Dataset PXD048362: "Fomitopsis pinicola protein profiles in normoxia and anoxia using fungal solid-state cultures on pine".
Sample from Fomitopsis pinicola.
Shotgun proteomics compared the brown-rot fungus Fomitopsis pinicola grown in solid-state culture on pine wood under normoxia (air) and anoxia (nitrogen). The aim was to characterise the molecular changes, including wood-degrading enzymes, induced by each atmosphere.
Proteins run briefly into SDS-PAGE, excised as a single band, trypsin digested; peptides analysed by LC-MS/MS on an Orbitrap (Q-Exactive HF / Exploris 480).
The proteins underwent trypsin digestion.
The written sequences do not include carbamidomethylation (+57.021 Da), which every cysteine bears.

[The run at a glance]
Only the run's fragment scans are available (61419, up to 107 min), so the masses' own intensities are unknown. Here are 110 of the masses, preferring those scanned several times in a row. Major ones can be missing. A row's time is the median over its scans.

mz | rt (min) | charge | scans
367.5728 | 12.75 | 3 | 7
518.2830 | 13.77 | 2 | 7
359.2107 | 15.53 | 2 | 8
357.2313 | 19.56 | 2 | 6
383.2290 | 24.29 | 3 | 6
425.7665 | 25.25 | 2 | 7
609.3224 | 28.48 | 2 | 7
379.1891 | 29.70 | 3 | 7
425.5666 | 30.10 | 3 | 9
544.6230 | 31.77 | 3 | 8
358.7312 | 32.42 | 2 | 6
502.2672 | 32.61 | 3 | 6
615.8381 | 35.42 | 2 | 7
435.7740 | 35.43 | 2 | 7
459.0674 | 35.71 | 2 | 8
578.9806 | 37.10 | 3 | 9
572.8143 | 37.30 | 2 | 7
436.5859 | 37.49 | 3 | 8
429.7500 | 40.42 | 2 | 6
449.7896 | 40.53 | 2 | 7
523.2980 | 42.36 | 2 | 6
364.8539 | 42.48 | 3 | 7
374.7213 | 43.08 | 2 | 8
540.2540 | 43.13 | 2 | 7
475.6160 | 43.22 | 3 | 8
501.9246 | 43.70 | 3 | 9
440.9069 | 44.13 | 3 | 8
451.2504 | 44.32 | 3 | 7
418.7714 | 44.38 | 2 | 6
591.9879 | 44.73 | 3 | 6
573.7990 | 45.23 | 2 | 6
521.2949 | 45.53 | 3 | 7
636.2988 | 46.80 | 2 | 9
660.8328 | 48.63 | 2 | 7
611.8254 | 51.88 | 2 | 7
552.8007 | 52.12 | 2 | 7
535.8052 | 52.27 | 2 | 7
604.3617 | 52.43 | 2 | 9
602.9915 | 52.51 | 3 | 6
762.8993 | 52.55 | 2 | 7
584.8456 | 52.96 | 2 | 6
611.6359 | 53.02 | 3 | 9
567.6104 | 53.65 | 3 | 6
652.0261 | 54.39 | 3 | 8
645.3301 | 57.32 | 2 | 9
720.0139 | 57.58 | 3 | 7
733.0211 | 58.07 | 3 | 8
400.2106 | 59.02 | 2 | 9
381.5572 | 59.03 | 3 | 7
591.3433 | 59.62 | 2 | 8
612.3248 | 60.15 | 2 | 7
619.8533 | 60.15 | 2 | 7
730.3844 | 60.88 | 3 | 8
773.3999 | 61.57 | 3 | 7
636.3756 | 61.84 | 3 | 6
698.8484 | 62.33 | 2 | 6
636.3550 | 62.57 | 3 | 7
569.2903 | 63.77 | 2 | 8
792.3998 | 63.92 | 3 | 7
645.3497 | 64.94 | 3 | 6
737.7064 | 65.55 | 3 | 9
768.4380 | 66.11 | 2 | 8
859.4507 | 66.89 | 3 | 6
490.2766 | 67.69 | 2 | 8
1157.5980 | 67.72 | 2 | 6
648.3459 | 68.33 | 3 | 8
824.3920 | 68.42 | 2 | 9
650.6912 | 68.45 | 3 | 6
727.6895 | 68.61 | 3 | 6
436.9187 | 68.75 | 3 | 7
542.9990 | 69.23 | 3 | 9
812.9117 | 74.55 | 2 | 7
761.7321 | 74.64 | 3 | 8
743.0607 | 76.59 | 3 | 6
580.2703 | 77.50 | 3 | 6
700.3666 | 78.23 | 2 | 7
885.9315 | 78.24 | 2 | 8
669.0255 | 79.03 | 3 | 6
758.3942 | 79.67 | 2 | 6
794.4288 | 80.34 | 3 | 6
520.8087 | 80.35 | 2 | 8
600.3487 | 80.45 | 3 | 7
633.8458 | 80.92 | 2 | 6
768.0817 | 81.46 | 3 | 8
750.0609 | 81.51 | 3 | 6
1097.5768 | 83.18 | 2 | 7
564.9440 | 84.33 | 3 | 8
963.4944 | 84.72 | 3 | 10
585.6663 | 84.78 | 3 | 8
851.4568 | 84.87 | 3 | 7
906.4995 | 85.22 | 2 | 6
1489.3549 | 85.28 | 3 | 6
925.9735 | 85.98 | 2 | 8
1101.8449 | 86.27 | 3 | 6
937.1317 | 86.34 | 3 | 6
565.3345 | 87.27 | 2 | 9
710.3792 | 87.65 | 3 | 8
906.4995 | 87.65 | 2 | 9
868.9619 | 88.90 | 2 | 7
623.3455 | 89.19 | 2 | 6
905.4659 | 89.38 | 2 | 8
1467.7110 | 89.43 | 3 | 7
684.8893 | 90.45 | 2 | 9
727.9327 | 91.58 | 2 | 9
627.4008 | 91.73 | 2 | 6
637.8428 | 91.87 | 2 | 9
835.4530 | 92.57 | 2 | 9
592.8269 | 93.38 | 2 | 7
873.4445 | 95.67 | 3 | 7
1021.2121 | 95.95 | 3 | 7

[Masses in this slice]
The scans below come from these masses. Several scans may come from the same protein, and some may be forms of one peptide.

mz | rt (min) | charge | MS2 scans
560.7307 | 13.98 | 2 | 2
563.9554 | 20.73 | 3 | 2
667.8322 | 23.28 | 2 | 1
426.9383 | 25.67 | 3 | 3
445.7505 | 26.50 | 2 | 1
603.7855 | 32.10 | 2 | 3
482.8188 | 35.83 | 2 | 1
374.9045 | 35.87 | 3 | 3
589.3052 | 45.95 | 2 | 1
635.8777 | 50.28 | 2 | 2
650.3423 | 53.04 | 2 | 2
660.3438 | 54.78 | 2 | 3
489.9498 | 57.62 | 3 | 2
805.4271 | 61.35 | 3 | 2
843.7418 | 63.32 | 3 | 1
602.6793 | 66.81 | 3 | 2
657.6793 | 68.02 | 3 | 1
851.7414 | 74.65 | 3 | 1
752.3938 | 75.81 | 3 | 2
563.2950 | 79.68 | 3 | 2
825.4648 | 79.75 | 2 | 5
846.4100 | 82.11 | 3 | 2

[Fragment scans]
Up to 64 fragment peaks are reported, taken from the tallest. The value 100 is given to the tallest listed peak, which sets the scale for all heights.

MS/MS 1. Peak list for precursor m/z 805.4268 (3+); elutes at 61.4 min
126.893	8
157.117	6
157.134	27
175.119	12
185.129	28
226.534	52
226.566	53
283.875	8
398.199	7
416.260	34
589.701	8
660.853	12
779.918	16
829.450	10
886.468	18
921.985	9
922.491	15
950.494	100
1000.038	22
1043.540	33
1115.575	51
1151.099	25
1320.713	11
Suggested sequence: IAGSSVGANVEETGRVLSVGDGIAR
Posterior probability: 90%
Peak assignments:
126.893	8	unknown
157.117	6	unknown
157.134	27	a2
175.119	12	y1
185.129	28	b2
226.534	52	unknown
226.566	53	unknown
283.875	8	unknown
398.199	7	b5-H2O
416.260	34	y4
589.701	8	unknown
660.853	12	unknown
779.918	16	y15^2
829.450	10	y16^2
886.468	18	y17^2
921.985	9	y18^2
922.491	15	y18^2 M+1
950.494	100	y19^2
1000.038	22	y20^2
1043.540	33	y21^2
1115.575	51	y23^2
1151.099	25	y24^2
1320.713	11	unknown

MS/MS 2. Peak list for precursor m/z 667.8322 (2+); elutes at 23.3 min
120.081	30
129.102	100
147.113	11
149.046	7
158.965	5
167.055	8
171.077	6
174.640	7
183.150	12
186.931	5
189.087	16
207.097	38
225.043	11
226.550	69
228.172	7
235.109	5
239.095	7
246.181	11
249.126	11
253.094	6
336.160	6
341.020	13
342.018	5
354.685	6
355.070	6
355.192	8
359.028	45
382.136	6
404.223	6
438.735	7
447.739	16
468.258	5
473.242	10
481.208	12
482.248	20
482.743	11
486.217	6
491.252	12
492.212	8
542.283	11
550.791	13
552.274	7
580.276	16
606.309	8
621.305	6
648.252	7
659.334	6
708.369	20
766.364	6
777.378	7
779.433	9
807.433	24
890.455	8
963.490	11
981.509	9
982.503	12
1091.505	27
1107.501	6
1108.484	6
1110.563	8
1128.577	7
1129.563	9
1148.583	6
Suggested sequence: KVVEDHVSSFTS
Posterior probability: 99%
Peak assignments:
120.081	30	imm(F)
129.102	100	unknown
147.113	11	unknown
149.046	7	unknown
158.965	5	unknown
167.055	8	unknown
171.077	6	unknown
174.640	7	unknown
183.150	12	unknown
186.931	5	unknown
189.087	16	y2-H2O
207.097	38	y2
225.043	11	unknown
226.550	69	unknown
228.172	7	b2
235.109	5	unknown
239.095	7	unknown
246.181	11	unknown
249.126	11	unknown
253.094	6	unknown
336.160	6	y3-H2O
341.020	13	unknown
342.018	5	unknown
354.685	6	b6^2
355.070	6	unknown
355.192	8	unknown
359.028	45	unknown
382.136	6	internal EDH
404.223	6	b7^2
438.735	7	b8-H2O^2
447.739	16	b8^2
468.258	5	unknown
473.242	10	unknown
481.208	12	internal VEDH
482.248	20	b9-H2O^2
482.743	11	b9-NH3^2
486.217	6	unknown
491.252	12	b9^2
492.212	8	unknown
542.283	11	unknown
550.791	13	unknown
552.274	7	unknown
580.276	16	unknown
606.309	8	b11-H2O^2
621.305	6	unknown
648.252	7	unknown
659.334	6	unknown
708.369	20	b6
766.364	6	unknown
777.378	7	unknown
779.433	9	unknown
807.433	24	b7
890.455	8	unknown
963.490	11	b9-H2O
981.509	9	b9
982.503	12	unknown
1091.505	27	unknown
1107.501	6	y10
1108.484	6	unknown
1110.563	8	b10-H2O
1128.577	7	b10
1129.563	9	unknown
1148.583	6	unknown

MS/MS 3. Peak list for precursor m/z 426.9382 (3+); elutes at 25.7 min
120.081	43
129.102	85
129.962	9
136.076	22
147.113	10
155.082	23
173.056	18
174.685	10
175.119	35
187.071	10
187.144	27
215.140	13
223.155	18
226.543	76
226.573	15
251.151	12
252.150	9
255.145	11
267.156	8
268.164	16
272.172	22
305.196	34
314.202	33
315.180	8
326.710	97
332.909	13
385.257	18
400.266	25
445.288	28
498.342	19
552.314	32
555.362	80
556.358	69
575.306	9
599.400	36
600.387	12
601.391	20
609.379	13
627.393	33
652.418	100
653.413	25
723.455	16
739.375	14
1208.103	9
Suggested sequence: RASLKAPGILPR
Posterior probability: 99%
Peak assignments:
120.081	43	unknown
129.102	85	unknown
129.962	9	unknown
136.076	22	unknown
147.113	10	unknown
155.082	23	internal PG
173.056	18	unknown
174.685	10	unknown
175.119	35	y1
187.071	10	unknown
187.144	27	unknown
215.140	13	unknown
223.155	18	unknown
226.543	76	unknown
226.573	15	unknown
251.151	12	unknown
252.150	9	unknown
255.145	11	y2-NH3
267.156	8	unknown
268.164	16	internal PGI
272.172	22	y2
305.196	34	b6-H2O^2
314.202	33	b6^2
315.180	8	b3
326.710	97	y6^2
332.909	13	unknown
385.257	18	y3
400.266	25	unknown
445.288	28	unknown
498.342	19	y4
552.314	32	unknown
555.362	80	y5
556.358	69	b5
575.306	9	unknown
599.400	36	a6
600.387	12	unknown
601.391	20	unknown
609.379	13	b6-H2O
627.393	33	b6
652.418	100	y6
653.413	25	unknown
723.455	16	y7
739.375	14	unknown
1208.103	9	unknown

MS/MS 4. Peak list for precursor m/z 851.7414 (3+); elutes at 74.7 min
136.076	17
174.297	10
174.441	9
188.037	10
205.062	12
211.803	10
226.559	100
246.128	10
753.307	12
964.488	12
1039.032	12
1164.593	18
Suggested sequence: GM(+15.99)CLNLEADNVGVSIFGNDRDIK
Posterior probability: 60%
Competing matches: anything else (40%)
Peak assignments:
136.076	17	unknown
174.297	10	unknown
174.441	9	unknown
188.037	10	unknown
205.062	12	b2
211.803	10	unknown
226.559	100	unknown
246.128	10	unknown
753.307	12	unknown
964.488	12	y8
1039.032	12	unknown
1164.593	18	y10

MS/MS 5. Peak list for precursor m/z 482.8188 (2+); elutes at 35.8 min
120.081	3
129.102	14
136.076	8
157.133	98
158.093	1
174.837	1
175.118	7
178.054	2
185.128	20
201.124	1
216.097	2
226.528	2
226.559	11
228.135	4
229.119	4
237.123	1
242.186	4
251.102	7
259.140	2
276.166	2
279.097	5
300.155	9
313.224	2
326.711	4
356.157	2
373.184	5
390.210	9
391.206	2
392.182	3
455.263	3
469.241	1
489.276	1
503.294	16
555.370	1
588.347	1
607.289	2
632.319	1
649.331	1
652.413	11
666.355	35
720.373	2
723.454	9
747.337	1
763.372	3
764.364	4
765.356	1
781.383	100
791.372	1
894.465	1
Suggested sequence: LKAPGILPR
Posterior probability: 50%
Competing matches: anything else (50%)
Peak assignments:
120.081	3	unknown
129.102	14	unknown
136.076	8	unknown
157.133	98	unknown
158.093	1	y1-NH3
174.837	1	unknown
175.118	7	y1
178.054	2	unknown
185.128	20	unknown
201.124	1	unknown
216.097	2	unknown
226.528	2	unknown
226.559	11	unknown
228.135	4	unknown
229.119	4	unknown
237.123	1	unknown
242.186	4	b2
251.102	7	unknown
259.140	2	unknown
276.166	2	unknown
279.097	5	unknown
300.155	9	unknown
313.224	2	b3
326.711	4	y6^2
356.157	2	unknown
373.184	5	unknown
390.210	9	unknown
391.206	2	unknown
392.182	3	unknown
455.263	3	unknown
469.241	1	unknown
489.276	1	unknown
503.294	16	unknown
555.370	1	y5
588.347	1	unknown
607.289	2	unknown
632.319	1	unknown
649.331	1	unknown
652.413	11	y6
666.355	35	unknown
720.373	2	unknown
723.454	9	y7
747.337	1	unknown
763.372	3	unknown
764.364	4	unknown
765.356	1	unknown
781.383	100	unknown
791.372	1	unknown
894.465	1	unknown

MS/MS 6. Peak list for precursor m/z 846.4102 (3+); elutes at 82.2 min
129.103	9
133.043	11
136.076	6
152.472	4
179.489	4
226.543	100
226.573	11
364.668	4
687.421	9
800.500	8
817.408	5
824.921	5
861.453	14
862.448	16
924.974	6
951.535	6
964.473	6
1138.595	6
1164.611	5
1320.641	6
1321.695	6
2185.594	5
Suggested sequence: GMCLNLEADNVGVSIFGNDRDIK
Posterior probability: 60%
Competing matches: anything else (40%)
Peak assignments:
129.103	9	y1-H2O
133.043	11	imm(C(cam))
136.076	6	unknown
152.472	4	unknown
179.489	4	unknown
226.543	100	unknown
226.573	11	unknown
364.668	4	unknown
687.421	9	unknown
800.500	8	unknown
817.408	5	y7
824.921	5	y15^2
861.453	14	unknown
862.448	16	unknown
924.974	6	y17^2
951.535	6	unknown
964.473	6	y8
1138.595	6	unknown
1164.611	5	y10
1320.641	6	unknown
1321.695	6	unknown
2185.594	5	unknown

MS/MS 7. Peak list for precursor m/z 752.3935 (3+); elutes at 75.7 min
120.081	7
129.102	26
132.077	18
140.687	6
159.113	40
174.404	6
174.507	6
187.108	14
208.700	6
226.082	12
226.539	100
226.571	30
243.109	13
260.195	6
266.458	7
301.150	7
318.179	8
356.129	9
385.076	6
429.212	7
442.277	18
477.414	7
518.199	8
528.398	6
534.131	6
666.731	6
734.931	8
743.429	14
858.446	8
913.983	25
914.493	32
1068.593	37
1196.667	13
Suggested sequence: SVNQPMMTGIKPIDAMVPIGR
Posterior probability: 90%
Peak assignments:
120.081	7	unknown
129.102	26	unknown
132.077	18	unknown
140.687	6	unknown
159.113	40	a2
174.404	6	unknown
174.507	6	unknown
187.108	14	b2
208.700	6	unknown
226.082	12	unknown
226.539	100	unknown
226.571	30	unknown
243.109	13	unknown
260.195	6	unknown
266.458	7	unknown
301.150	7	b3
318.179	8	unknown
356.129	9	unknown
385.076	6	unknown
429.212	7	b4
442.277	18	y4
477.414	7	unknown
518.199	8	unknown
528.398	6	unknown
534.131	6	unknown
666.731	6	unknown
734.931	8	unknown
743.429	14	y7
858.446	8	y8
913.983	25	y17^2
914.493	32	y17^2 M+1
1068.593	37	y10
1196.667	13	y11

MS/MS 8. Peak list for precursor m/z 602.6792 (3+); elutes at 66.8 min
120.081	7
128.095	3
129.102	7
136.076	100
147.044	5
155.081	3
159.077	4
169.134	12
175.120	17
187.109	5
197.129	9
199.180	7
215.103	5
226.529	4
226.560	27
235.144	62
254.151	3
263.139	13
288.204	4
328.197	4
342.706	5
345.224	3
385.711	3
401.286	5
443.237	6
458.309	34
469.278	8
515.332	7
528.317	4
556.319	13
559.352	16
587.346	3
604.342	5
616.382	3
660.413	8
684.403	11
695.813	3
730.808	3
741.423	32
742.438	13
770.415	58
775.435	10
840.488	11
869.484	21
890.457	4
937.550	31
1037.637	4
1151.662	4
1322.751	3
Suggested sequence: RTGQIVDVPVGPELLGR
Posterior probability: 99%
Peak assignments:
120.081	7	unknown
128.095	3	unknown
129.102	7	unknown
136.076	100	unknown
147.044	5	unknown
155.081	3	internal GP
159.077	4	internal TG
169.134	12	internal VP-CO
175.120	17	y1
187.109	5	internal VD-CO
197.129	9	internal VP
199.180	7	unknown
215.103	5	internal VD
226.529	4	unknown
226.560	27	unknown
235.144	62	unknown
254.151	3	internal PVG
263.139	13	unknown
288.204	4	unknown
328.197	4	b6^2
342.706	5	y6^2
345.224	3	y3
385.711	3	b7^2
401.286	5	unknown
443.237	6	b4
458.309	34	y4
469.278	8	y9^2
515.332	7	unknown
528.317	4	unknown
556.319	13	b5
559.352	16	unknown
587.346	3	y5
604.342	5	unknown
616.382	3	unknown
660.413	8	unknown
684.403	11	y6
695.813	3	unknown
730.808	3	unknown
741.423	32	y7
742.438	13	unknown
770.415	58	b7
775.435	10	unknown
840.488	11	y8
869.484	21	b8
890.457	4	unknown
937.550	31	y9
1037.637	4	unknown
1151.662	4	y11
1322.751	3	unknown

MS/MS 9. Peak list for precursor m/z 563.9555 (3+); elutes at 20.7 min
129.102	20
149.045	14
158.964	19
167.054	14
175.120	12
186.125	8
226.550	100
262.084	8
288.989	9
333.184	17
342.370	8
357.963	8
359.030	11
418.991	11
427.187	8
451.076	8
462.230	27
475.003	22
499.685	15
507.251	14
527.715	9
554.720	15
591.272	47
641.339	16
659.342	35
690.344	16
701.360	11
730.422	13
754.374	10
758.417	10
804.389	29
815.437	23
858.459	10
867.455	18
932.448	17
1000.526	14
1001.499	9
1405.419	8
Suggested sequence: SRIAGSSVGANVEETGR
Posterior probability: 99%
Peak assignments:
129.102	20	unknown
149.045	14	unknown
158.964	19	unknown
167.054	14	unknown
175.120	12	y1
186.125	8	unknown
226.550	100	unknown
262.084	8	unknown
288.989	9	unknown
333.184	17	y3
342.370	8	unknown
357.963	8	unknown
359.030	11	unknown
418.991	11	unknown
427.187	8	unknown
451.076	8	unknown
462.230	27	y4
475.003	22	unknown
499.685	15	unknown
507.251	14	y10-H2O^2
527.715	9	unknown
554.720	15	unknown
591.272	47	y5
641.339	16	b7-H2O
659.342	35	b7
690.344	16	y6
701.360	11	unknown
730.422	13	a8
754.374	10	unknown
758.417	10	b8
804.389	29	y7
815.437	23	b9
858.459	10	unknown
867.455	18	unknown
932.448	17	y9
1000.526	14	b11
1001.499	9	unknown
1405.419	8	unknown

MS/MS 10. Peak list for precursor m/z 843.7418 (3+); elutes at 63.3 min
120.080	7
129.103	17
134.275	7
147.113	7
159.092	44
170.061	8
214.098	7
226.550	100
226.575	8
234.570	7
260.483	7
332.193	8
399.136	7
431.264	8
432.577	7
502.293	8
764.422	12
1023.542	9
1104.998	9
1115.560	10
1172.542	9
Suggested sequence: WNDGQDEEKKLYCVYVAVGQK
Posterior probability: 90%
Peak assignments:
120.080	7	unknown
129.103	17	y1-H2O
134.275	7	unknown
147.113	7	y1
159.092	44	imm(W)
170.061	8	unknown
214.098	7	unknown
226.550	100	unknown
226.575	8	unknown
234.570	7	unknown
260.483	7	unknown
332.193	8	y3
399.136	7	b3-NH3
431.264	8	y4
432.577	7	unknown
502.293	8	y5
764.422	12	y7
1023.542	9	y9
1104.998	9	unknown
1115.560	10	unknown
1172.542	9	unknown

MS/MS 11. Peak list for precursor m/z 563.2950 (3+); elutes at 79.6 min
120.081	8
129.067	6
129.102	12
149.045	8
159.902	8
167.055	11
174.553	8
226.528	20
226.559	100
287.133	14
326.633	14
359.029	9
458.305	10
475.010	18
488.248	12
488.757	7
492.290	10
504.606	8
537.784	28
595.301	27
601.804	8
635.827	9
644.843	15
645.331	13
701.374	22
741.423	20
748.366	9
Suggested sequence: TGQIVDVPVGPELLGR with a calcium ion in place of two protons (+37.947 Da); the site is not settled
Posterior probability: 40%
Competing matches: anything else (60%)
Peak assignments:
120.081	8	unknown
129.067	6	unknown
129.102	12	unknown
149.045	8	unknown
159.902	8	unknown
167.055	11	unknown
174.553	8	unknown
226.528	20	unknown
226.559	100	unknown
287.133	14	b3
326.633	14	unknown
359.029	9	unknown
458.305	10	y4
475.010	18	unknown
488.248	12	y9^2
488.757	7	unknown
492.290	10	unknown
504.606	8	unknown
537.784	28	y10^2
595.301	27	y11^2
601.804	8	unknown
635.827	9	y12-H2O^2
644.843	15	y12^2
645.331	13	unknown
701.374	22	y13^2
741.423	20	unknown
748.366	9	unknown

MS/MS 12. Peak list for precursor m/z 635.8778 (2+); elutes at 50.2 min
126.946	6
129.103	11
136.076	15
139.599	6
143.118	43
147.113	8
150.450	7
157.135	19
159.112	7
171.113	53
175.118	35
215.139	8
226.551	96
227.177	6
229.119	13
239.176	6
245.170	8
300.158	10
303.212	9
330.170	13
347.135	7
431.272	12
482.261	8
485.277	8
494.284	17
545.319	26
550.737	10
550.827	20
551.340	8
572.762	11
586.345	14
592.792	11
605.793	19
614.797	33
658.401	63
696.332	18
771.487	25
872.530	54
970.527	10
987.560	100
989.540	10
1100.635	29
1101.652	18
Suggested sequence: VAIDTILNQKR
Posterior probability: 99%
Peak assignments:
126.946	6	unknown
129.103	11	unknown
136.076	15	unknown
139.599	6	unknown
143.118	43	a2
147.113	8	unknown
150.450	7	unknown
157.135	19	unknown
159.112	7	unknown
171.113	53	b2
175.118	35	y1
215.139	8	internal TI
226.551	96	unknown
227.177	6	internal IL
229.119	13	internal ID
239.176	6	unknown
245.170	8	unknown
300.158	10	internal AID
303.212	9	y2
330.170	13	unknown
347.135	7	unknown
431.272	12	y3
482.261	8	b5-H2O
485.277	8	y8-H2O^2
494.284	17	y8^2
545.319	26	y4
550.737	10	unknown
550.827	20	y9^2
551.340	8	unknown
572.762	11	unknown
586.345	14	y10^2
592.792	11	unknown
605.793	19	unknown
614.797	33	unknown
658.401	63	y5
696.332	18	unknown
771.487	25	y6
872.530	54	y7
970.527	10	y8-NH3
987.560	100	y8
989.540	10	unknown
1100.635	29	y9
1101.652	18	unknown

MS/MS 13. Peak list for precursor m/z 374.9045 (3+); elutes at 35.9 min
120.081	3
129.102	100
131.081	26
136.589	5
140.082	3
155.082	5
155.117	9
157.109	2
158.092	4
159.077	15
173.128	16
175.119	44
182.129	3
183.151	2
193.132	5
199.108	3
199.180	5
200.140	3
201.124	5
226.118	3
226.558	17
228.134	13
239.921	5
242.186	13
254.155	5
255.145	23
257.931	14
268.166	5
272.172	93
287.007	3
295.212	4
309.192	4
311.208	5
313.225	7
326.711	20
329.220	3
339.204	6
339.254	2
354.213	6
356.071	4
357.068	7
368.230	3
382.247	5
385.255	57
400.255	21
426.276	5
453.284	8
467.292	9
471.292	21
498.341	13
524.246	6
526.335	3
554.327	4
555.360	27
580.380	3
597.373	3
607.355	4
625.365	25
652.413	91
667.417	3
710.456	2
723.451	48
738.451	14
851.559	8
Against scan 3, the neutral mass is about 156.10 Da lighter. Recurring here: scan 3's y1, y2, y3, y4, y5, y6, y6^2 and y7. Moved by the same mass: scan 3's b3 to 159.077 (b2 here), b5 to 400.255 (b4 here), b6 to 471.292 (b5 here).
Suggested sequence: ASLKAPGILPR
Posterior probability: 99%
Peak assignments:
120.081	3	unknown
129.102	100	unknown
131.081	26	a2
136.589	5	y2^2
140.082	3	unknown
155.082	5	internal PG
155.117	9	unknown
157.109	2	y1-H2O
158.092	4	y1-NH3
159.077	15	b2
173.128	16	internal SL-CO
175.119	44	y1
182.129	3	unknown
183.151	2	unknown
193.132	5	y3^2
199.108	3	unknown
199.180	5	unknown
200.140	3	internal KA
201.124	5	internal SL
226.118	3	internal APG
226.558	17	unknown
228.134	13	unknown
239.921	5	unknown
242.186	13	internal LK
254.155	5	unknown
255.145	23	y2-NH3
257.931	14	unknown
268.166	5	internal PGI
272.172	93	y2
287.007	3	unknown
295.212	4	unknown
309.192	4	unknown
311.208	5	internal SLK-H2O
313.225	7	internal LKA
326.711	20	y6^2
329.220	3	internal SLK
339.204	6	internal APGI
339.254	2	unknown
354.213	6	internal KAPG
356.071	4	unknown
357.068	7	unknown
368.230	3	y3-NH3
382.247	5	b4-H2O
385.255	57	y3
400.255	21	b4
426.276	5	unknown
453.284	8	b5-H2O
467.292	9	unknown
471.292	21	b5
498.341	13	y4
524.246	6	unknown
526.335	3	y10^2
554.327	4	unknown
555.360	27	y5
580.380	3	unknown
597.373	3	a7
607.355	4	b7-H2O
625.365	25	b7
652.413	91	y6
667.417	3	unknown
710.456	2	a8
723.451	48	y7
738.451	14	b8
851.559	8	unknown

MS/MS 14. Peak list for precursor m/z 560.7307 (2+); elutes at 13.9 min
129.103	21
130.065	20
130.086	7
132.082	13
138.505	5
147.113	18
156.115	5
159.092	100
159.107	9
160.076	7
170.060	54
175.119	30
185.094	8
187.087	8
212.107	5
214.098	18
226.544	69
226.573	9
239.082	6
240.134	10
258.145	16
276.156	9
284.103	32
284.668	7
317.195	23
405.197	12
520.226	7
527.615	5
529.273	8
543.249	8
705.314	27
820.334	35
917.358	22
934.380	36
Suggested sequence: WNDGQDEEK
Posterior probability: 99%
Peak assignments:
129.103	21	y1-H2O
130.065	20	unknown
130.086	7	y1-NH3
132.082	13	unknown
138.505	5	unknown
147.113	18	y1
156.115	5	unknown
159.092	100	imm(W)
159.107	9	unknown
160.076	7	unknown
170.060	54	unknown
175.119	30	unknown
185.094	8	unknown
187.087	8	unknown
212.107	5	unknown
214.098	18	unknown
226.544	69	unknown
226.573	9	unknown
239.082	6	unknown
240.134	10	unknown
258.145	16	y2-H2O
276.156	9	y2
284.103	32	b2-NH3
284.668	7	unknown
317.195	23	unknown
405.197	12	y3
520.226	7	y4
527.615	5	unknown
529.273	8	unknown
543.249	8	unknown
705.314	27	y6
820.334	35	y7
917.358	22	y8-NH3
934.380	36	y8

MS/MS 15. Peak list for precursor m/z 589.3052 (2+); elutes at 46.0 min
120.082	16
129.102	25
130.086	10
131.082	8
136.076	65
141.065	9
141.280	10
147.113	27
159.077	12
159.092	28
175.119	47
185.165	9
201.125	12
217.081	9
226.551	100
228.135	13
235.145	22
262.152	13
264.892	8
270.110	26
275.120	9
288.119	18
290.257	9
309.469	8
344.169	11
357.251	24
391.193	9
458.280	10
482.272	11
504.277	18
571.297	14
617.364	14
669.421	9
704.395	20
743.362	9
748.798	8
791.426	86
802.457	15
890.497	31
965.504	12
Suggested sequence: ASEVSSILESR
Posterior probability: 99%
Peak assignments:
120.082	16	unknown
129.102	25	unknown
130.086	10	unknown
131.082	8	a2
136.076	65	unknown
141.065	9	b2-H2O
141.280	10	unknown
147.113	27	unknown
159.077	12	b2
159.092	28	unknown
175.119	47	y1
185.165	9	unknown
201.125	12	unknown
217.081	9	unknown
226.551	100	unknown
228.135	13	unknown
235.145	22	unknown
262.152	13	y2
264.892	8	unknown
270.110	26	b3-H2O
275.120	9	unknown
288.119	18	b3
290.257	9	unknown
309.469	8	unknown
344.169	11	unknown
357.251	24	unknown
391.193	9	y3
458.280	10	unknown
482.272	11	unknown
504.277	18	y4
571.297	14	unknown
617.364	14	y5
669.421	9	unknown
704.395	20	y6
743.362	9	unknown
748.798	8	unknown
791.426	86	y7
802.457	15	unknown
890.497	31	y8
965.504	12	unknown

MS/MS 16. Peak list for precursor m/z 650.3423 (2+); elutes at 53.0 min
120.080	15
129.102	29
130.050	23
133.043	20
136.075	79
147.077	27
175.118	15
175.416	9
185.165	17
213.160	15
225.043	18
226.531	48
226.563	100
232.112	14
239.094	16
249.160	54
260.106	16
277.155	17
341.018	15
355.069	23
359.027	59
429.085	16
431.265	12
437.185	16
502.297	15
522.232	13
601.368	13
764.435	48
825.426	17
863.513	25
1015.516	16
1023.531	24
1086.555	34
Against scan 10, the neutral mass is about 1229.53 Da lighter. The peaks in common include that scan's y4, y5, y7 and y9.
Suggested sequence: LYCVYVAVGQK
Posterior probability: 99%
Peak assignments:
120.080	15	unknown
129.102	29	y1-H2O
130.050	23	unknown
133.043	20	imm(C(cam))
136.075	79	imm(Y)
147.077	27	unknown
175.118	15	unknown
175.416	9	unknown
185.165	17	unknown
213.160	15	unknown
225.043	18	unknown
226.531	48	unknown
226.563	100	unknown
232.112	14	unknown
239.094	16	unknown
249.160	54	a2
260.106	16	unknown
277.155	17	b2
341.018	15	unknown
355.069	23	unknown
359.027	59	unknown
429.085	16	unknown
431.265	12	y4
437.185	16	b3
502.297	15	y5
522.232	13	unknown
601.368	13	y6
764.435	48	y7
825.426	17	unknown
863.513	25	y8
1015.516	16	unknown
1023.531	24	y9
1086.555	34	unknown

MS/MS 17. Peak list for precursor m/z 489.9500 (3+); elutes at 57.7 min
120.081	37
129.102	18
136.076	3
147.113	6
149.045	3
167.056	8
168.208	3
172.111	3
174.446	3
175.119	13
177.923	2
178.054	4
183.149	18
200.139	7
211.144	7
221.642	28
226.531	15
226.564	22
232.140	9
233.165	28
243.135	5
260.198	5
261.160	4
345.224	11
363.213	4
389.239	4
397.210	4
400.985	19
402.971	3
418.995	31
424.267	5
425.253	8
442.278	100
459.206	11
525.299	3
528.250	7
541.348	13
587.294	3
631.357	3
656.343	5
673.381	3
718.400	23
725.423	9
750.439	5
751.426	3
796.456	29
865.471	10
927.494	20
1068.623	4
Suggested sequence: TGIKPIDAMVPIGR
Posterior probability: 99%
Peak assignments:
120.081	37	unknown
129.102	18	unknown
136.076	3	unknown
147.113	6	unknown
149.045	3	unknown
167.056	8	unknown
168.208	3	unknown
172.111	3	unknown
174.446	3	unknown
175.119	13	y1
177.923	2	unknown
178.054	4	unknown
183.149	18	internal PI-CO
200.139	7	unknown
211.144	7	internal PI
221.642	28	y4^2
226.531	15	unknown
226.564	22	unknown
232.140	9	y2
233.165	28	unknown
243.135	5	unknown
260.198	5	unknown
261.160	4	unknown
345.224	11	y3
363.213	4	b7^2
389.239	4	unknown
397.210	4	internal PIDA
400.985	19	unknown
402.971	3	unknown
418.995	31	unknown
424.267	5	y4-H2O
425.253	8	y4-NH3
442.278	100	y4
459.206	11	unknown
525.299	3	unknown
528.250	7	internal PIDAM
541.348	13	y5
587.294	3	unknown
631.357	3	unknown
656.343	5	unknown
673.381	3	unknown
718.400	23	unknown
725.423	9	b7
750.439	5	unknown
751.426	3	unknown
796.456	29	b8
865.471	10	unknown
927.494	20	b9
1068.623	4	unknown

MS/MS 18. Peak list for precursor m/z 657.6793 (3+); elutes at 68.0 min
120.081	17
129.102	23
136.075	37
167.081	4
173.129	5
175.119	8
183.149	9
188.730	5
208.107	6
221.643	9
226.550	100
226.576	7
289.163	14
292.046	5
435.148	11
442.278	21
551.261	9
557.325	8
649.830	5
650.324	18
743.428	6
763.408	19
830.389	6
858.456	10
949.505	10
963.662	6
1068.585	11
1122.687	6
Suggested sequence: QPMM(+15.99)TGIKPIDAMVPIGR
Posterior probability: 45%
Competing matches: QPM(+15.99)MTGIKPIDAMVPIGR (40%)
Peak assignments (top candidate):
120.081	17	unknown
129.102	23	unknown
136.075	37	unknown
167.081	4	unknown
173.129	5	unknown
175.119	8	y1
183.149	9	unknown
188.730	5	unknown
208.107	6	b2-H2O
221.643	9	y4^2
226.550	100	unknown
226.576	7	unknown
289.163	14	unknown
292.046	5	unknown
435.148	11	unknown
442.278	21	y4
551.261	9	unknown
557.325	8	unknown
649.830	5	unknown
650.324	18	b12^2
743.428	6	y7
763.408	19	unknown
830.389	6	unknown
858.456	10	y8
949.505	10	unknown
963.662	6	unknown
1068.585	11	y10
1122.687	6	unknown

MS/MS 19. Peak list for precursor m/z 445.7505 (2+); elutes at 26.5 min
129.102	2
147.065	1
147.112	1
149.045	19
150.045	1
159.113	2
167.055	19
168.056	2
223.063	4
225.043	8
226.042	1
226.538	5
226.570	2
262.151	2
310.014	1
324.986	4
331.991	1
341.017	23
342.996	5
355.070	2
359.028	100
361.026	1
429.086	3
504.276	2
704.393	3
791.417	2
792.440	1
Compared with scan 15, this peptide measures about 287.11 Da lighter. The peaks in common include that scan's y2, y4, y6 and y7.
Suggested sequence: VSSILESR
Posterior probability: 85%
Competing matches: anything else (15%)
Peak assignments:
129.102	2	unknown
147.065	1	unknown
147.112	1	unknown
149.045	19	unknown
150.045	1	unknown
159.113	2	a2
167.055	19	unknown
168.056	2	unknown
223.063	4	unknown
225.043	8	unknown
226.042	1	unknown
226.538	5	unknown
226.570	2	unknown
262.151	2	y2
310.014	1	unknown
324.986	4	unknown
331.991	1	unknown
341.017	23	unknown
342.996	5	unknown
355.070	2	unknown
359.028	100	unknown
361.026	1	unknown
429.086	3	unknown
504.276	2	y4
704.393	3	y6
791.417	2	y7
792.440	1	unknown

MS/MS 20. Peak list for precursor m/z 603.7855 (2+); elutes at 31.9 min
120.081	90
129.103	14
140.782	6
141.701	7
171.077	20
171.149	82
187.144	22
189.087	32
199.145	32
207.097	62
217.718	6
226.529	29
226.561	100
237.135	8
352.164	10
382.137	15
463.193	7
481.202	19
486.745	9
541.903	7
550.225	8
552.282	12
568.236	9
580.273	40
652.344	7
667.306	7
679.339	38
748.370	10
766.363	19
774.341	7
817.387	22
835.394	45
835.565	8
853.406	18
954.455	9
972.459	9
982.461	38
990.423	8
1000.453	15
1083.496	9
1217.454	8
Against scan 2, this peptide measures about 128.09 Da lighter. Recurring here: scan 2's y2. Shifted by that mass: that scan's b6 to 580.273 (b5 here), b7 to 679.339 (b6 here), b9 to 853.406 (b8 here).
Suggested sequence: VVEDHVSSFTS
Posterior probability: 99%
Peak assignments:
120.081	90	imm(F)
129.103	14	unknown
140.782	6	unknown
141.701	7	unknown
171.077	20	unknown
171.149	82	a2
187.144	22	unknown
189.087	32	y2-H2O
199.145	32	b2
207.097	62	y2
217.718	6	unknown
226.529	29	unknown
226.561	100	unknown
237.135	8	internal HV
352.164	10	internal DHV
382.137	15	internal EDH
463.193	7	unknown
481.202	19	internal VEDH
486.745	9	unknown
541.903	7	unknown
550.225	8	unknown
552.282	12	unknown
568.236	9	unknown
580.273	40	b5
652.344	7	unknown
667.306	7	unknown
679.339	38	b6
748.370	10	b7-H2O
766.363	19	b7
774.341	7	unknown
817.387	22	unknown
835.394	45	b8-H2O
835.565	8	unknown
853.406	18	b8
954.455	9	unknown
972.459	9	unknown
982.461	38	b9-H2O
990.423	8	y9-H2O
1000.453	15	unknown
1083.496	9	unknown
1217.454	8	unknown

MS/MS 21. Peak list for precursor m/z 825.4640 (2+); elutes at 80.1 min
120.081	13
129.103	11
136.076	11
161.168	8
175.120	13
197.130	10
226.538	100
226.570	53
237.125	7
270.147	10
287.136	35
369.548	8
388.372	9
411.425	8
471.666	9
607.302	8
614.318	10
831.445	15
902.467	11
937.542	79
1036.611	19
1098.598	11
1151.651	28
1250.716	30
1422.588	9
Compared with scan 8, this peptide measures about 156.10 Da lighter. Recurring here: that scan's y1, y9 and y11. Moved by the same mass: scan 8's b4 to 287.136 (b3 here), b7 to 614.318 (b6 here).
Suggested sequence: TGQIVDVPVGPELLGR
Posterior probability: 90%
Peak assignments:
120.081	13	unknown
129.103	11	unknown
136.076	11	unknown
161.168	8	unknown
175.120	13	y1
197.130	10	internal VP
226.538	100	unknown
226.570	53	unknown
237.125	7	unknown
270.147	10	unknown
287.136	35	b3
369.548	8	unknown
388.372	9	unknown
411.425	8	unknown
471.666	9	unknown
607.302	8	unknown
614.318	10	b6
831.445	15	unknown
902.467	11	unknown
937.542	79	y9
1036.611	19	y10
1098.598	11	unknown
1151.651	28	y11
1250.716	30	y12
1422.588	9	unknown

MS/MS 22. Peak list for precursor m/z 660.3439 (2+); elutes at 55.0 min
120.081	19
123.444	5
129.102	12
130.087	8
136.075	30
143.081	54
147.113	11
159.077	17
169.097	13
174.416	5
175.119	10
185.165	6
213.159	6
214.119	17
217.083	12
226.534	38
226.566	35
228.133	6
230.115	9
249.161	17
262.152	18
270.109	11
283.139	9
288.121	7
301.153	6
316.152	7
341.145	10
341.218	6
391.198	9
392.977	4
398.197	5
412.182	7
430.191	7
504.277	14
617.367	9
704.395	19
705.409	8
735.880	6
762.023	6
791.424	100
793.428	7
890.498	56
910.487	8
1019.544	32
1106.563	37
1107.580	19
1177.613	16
Relative to scan 15, the neutral mass is about 142.08 Da heavier. Shared peaks include scan 15's y1, y2, y3, y4, y5, y6, y7 and y8. Moved by the same mass: that scan's b2 to 301.153 (b4 here), b3 to 430.191 (b5 here).
Suggested sequence: AAASEVSSILESR
Posterior probability: 99%
Peak assignments:
120.081	19	unknown
123.444	5	unknown
129.102	12	unknown
130.087	8	unknown
136.075	30	unknown
143.081	54	b2
147.113	11	unknown
159.077	17	internal AS
169.097	13	unknown
174.416	5	unknown
175.119	10	y1
185.165	6	unknown
213.159	6	unknown
214.119	17	b3
217.083	12	internal SE
226.534	38	unknown
226.566	35	unknown
228.133	6	unknown
230.115	9	internal AAS
249.161	17	unknown
262.152	18	y2
270.109	11	internal ASE-H2O
283.139	9	b4-H2O
288.121	7	internal ASE
301.153	6	b4
316.152	7	internal SEV
341.145	10	unknown
341.218	6	unknown
391.198	9	y3
392.977	4	unknown
398.197	5	unknown
412.182	7	b5-H2O
430.191	7	b5
504.277	14	y4
617.367	9	y5
704.395	19	y6
705.409	8	unknown
735.880	6	unknown
762.023	6	unknown
791.424	100	y7
793.428	7	unknown
890.498	56	y8
910.487	8	unknown
1019.544	32	y9
1106.563	37	y10
1107.580	19	unknown
1177.613	16	y11

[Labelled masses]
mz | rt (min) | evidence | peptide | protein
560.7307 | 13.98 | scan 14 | WNDGQDEEK | ATP synthase subunit alpha (A0A165MIZ7)
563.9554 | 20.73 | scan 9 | SRIAGSSVGANVEETGR | ATP synthase subunit alpha (A0A165MIZ7)
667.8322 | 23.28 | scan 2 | KVVEDHVSSFTS | ATP synthase subunit alpha (A0A165MIZ7)
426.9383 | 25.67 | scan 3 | RASLKAPGILPR | ATP synthase subunit alpha (A0A165MIZ7)
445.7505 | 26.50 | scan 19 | VSSILESR | ATP synthase subunit alpha (A0A165MIZ7)
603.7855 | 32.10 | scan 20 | VVEDHVSSFTS | ATP synthase subunit alpha (A0A165MIZ7)
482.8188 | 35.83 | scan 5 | LKAPGILPR (only a guess) | ATP synthase subunit alpha (A0A165MIZ7), if the peptide is right
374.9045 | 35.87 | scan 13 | ASLKAPGILPR | ATP synthase subunit alpha (A0A165MIZ7)
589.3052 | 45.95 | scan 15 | ASEVSSILESR | ATP synthase subunit alpha (A0A165MIZ7)
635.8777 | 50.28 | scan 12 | VAIDTILNQKR | ATP synthase subunit alpha (A0A165MIZ7)
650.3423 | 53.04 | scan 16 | LYCVYVAVGQK | ATP synthase subunit alpha (A0A165MIZ7)
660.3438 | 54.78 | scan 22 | AAASEVSSILESR | ATP synthase subunit alpha (A0A165MIZ7)
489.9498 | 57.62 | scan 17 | TGIKPIDAMVPIGR | ATP synthase subunit alpha (A0A165MIZ7)
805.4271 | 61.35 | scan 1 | IAGSSVGANVEETGRVLSVGDGIAR | ATP synthase subunit alpha (A0A165MIZ7)
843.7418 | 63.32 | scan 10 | WNDGQDEEKKLYCVYVAVGQK | ATP synthase subunit alpha (A0A165MIZ7)
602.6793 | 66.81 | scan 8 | RTGQIVDVPVGPELLGR | ATP synthase subunit alpha (A0A165MIZ7)
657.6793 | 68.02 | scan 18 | QPMM(+15.99)TGIKPIDAMVPIGR (site uncertain) | ATP synthase subunit alpha (A0A165MIZ7)
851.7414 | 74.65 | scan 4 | GM(+15.99)CLNLEADNVGVSIFGNDRDIK (uncertain) | ATP synthase subunit alpha (A0A165MIZ7), if the peptide is right
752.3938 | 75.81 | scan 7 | SVNQPMMTGIKPIDAMVPIGR | ATP synthase subunit alpha (A0A165MIZ7)
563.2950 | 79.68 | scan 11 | TGQIVDVPVGPELLGR + a calcium ion in place of two protons (+37.947 Da) (site open) (only a guess) | ATP synthase subunit alpha (A0A165MIZ7), if the peptide is right
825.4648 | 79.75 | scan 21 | TGQIVDVPVGPELLGR | ATP synthase subunit alpha (A0A165MIZ7)
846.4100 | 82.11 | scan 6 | GMCLNLEADNVGVSIFGNDRDIK (uncertain) | ATP synthase subunit alpha (A0A165MIZ7), if the peptide is right

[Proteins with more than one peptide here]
- Scans 1, 2, 3, 7, 8, 9, 10, 12, 13, 14, 15, 16, 17, 18, 19, 20, 21 and 22: 18 peptides of ATP synthase subunit alpha (DAEQUDRAFT_696683, A0A165MIZ7, Daedalea quercina). These scans cover residues 38-75, 125-141, 163-174, 176-196, 213-244 and 533-544 of its 544 residues. Scans 4, 5, 6 and 11 may belong here too.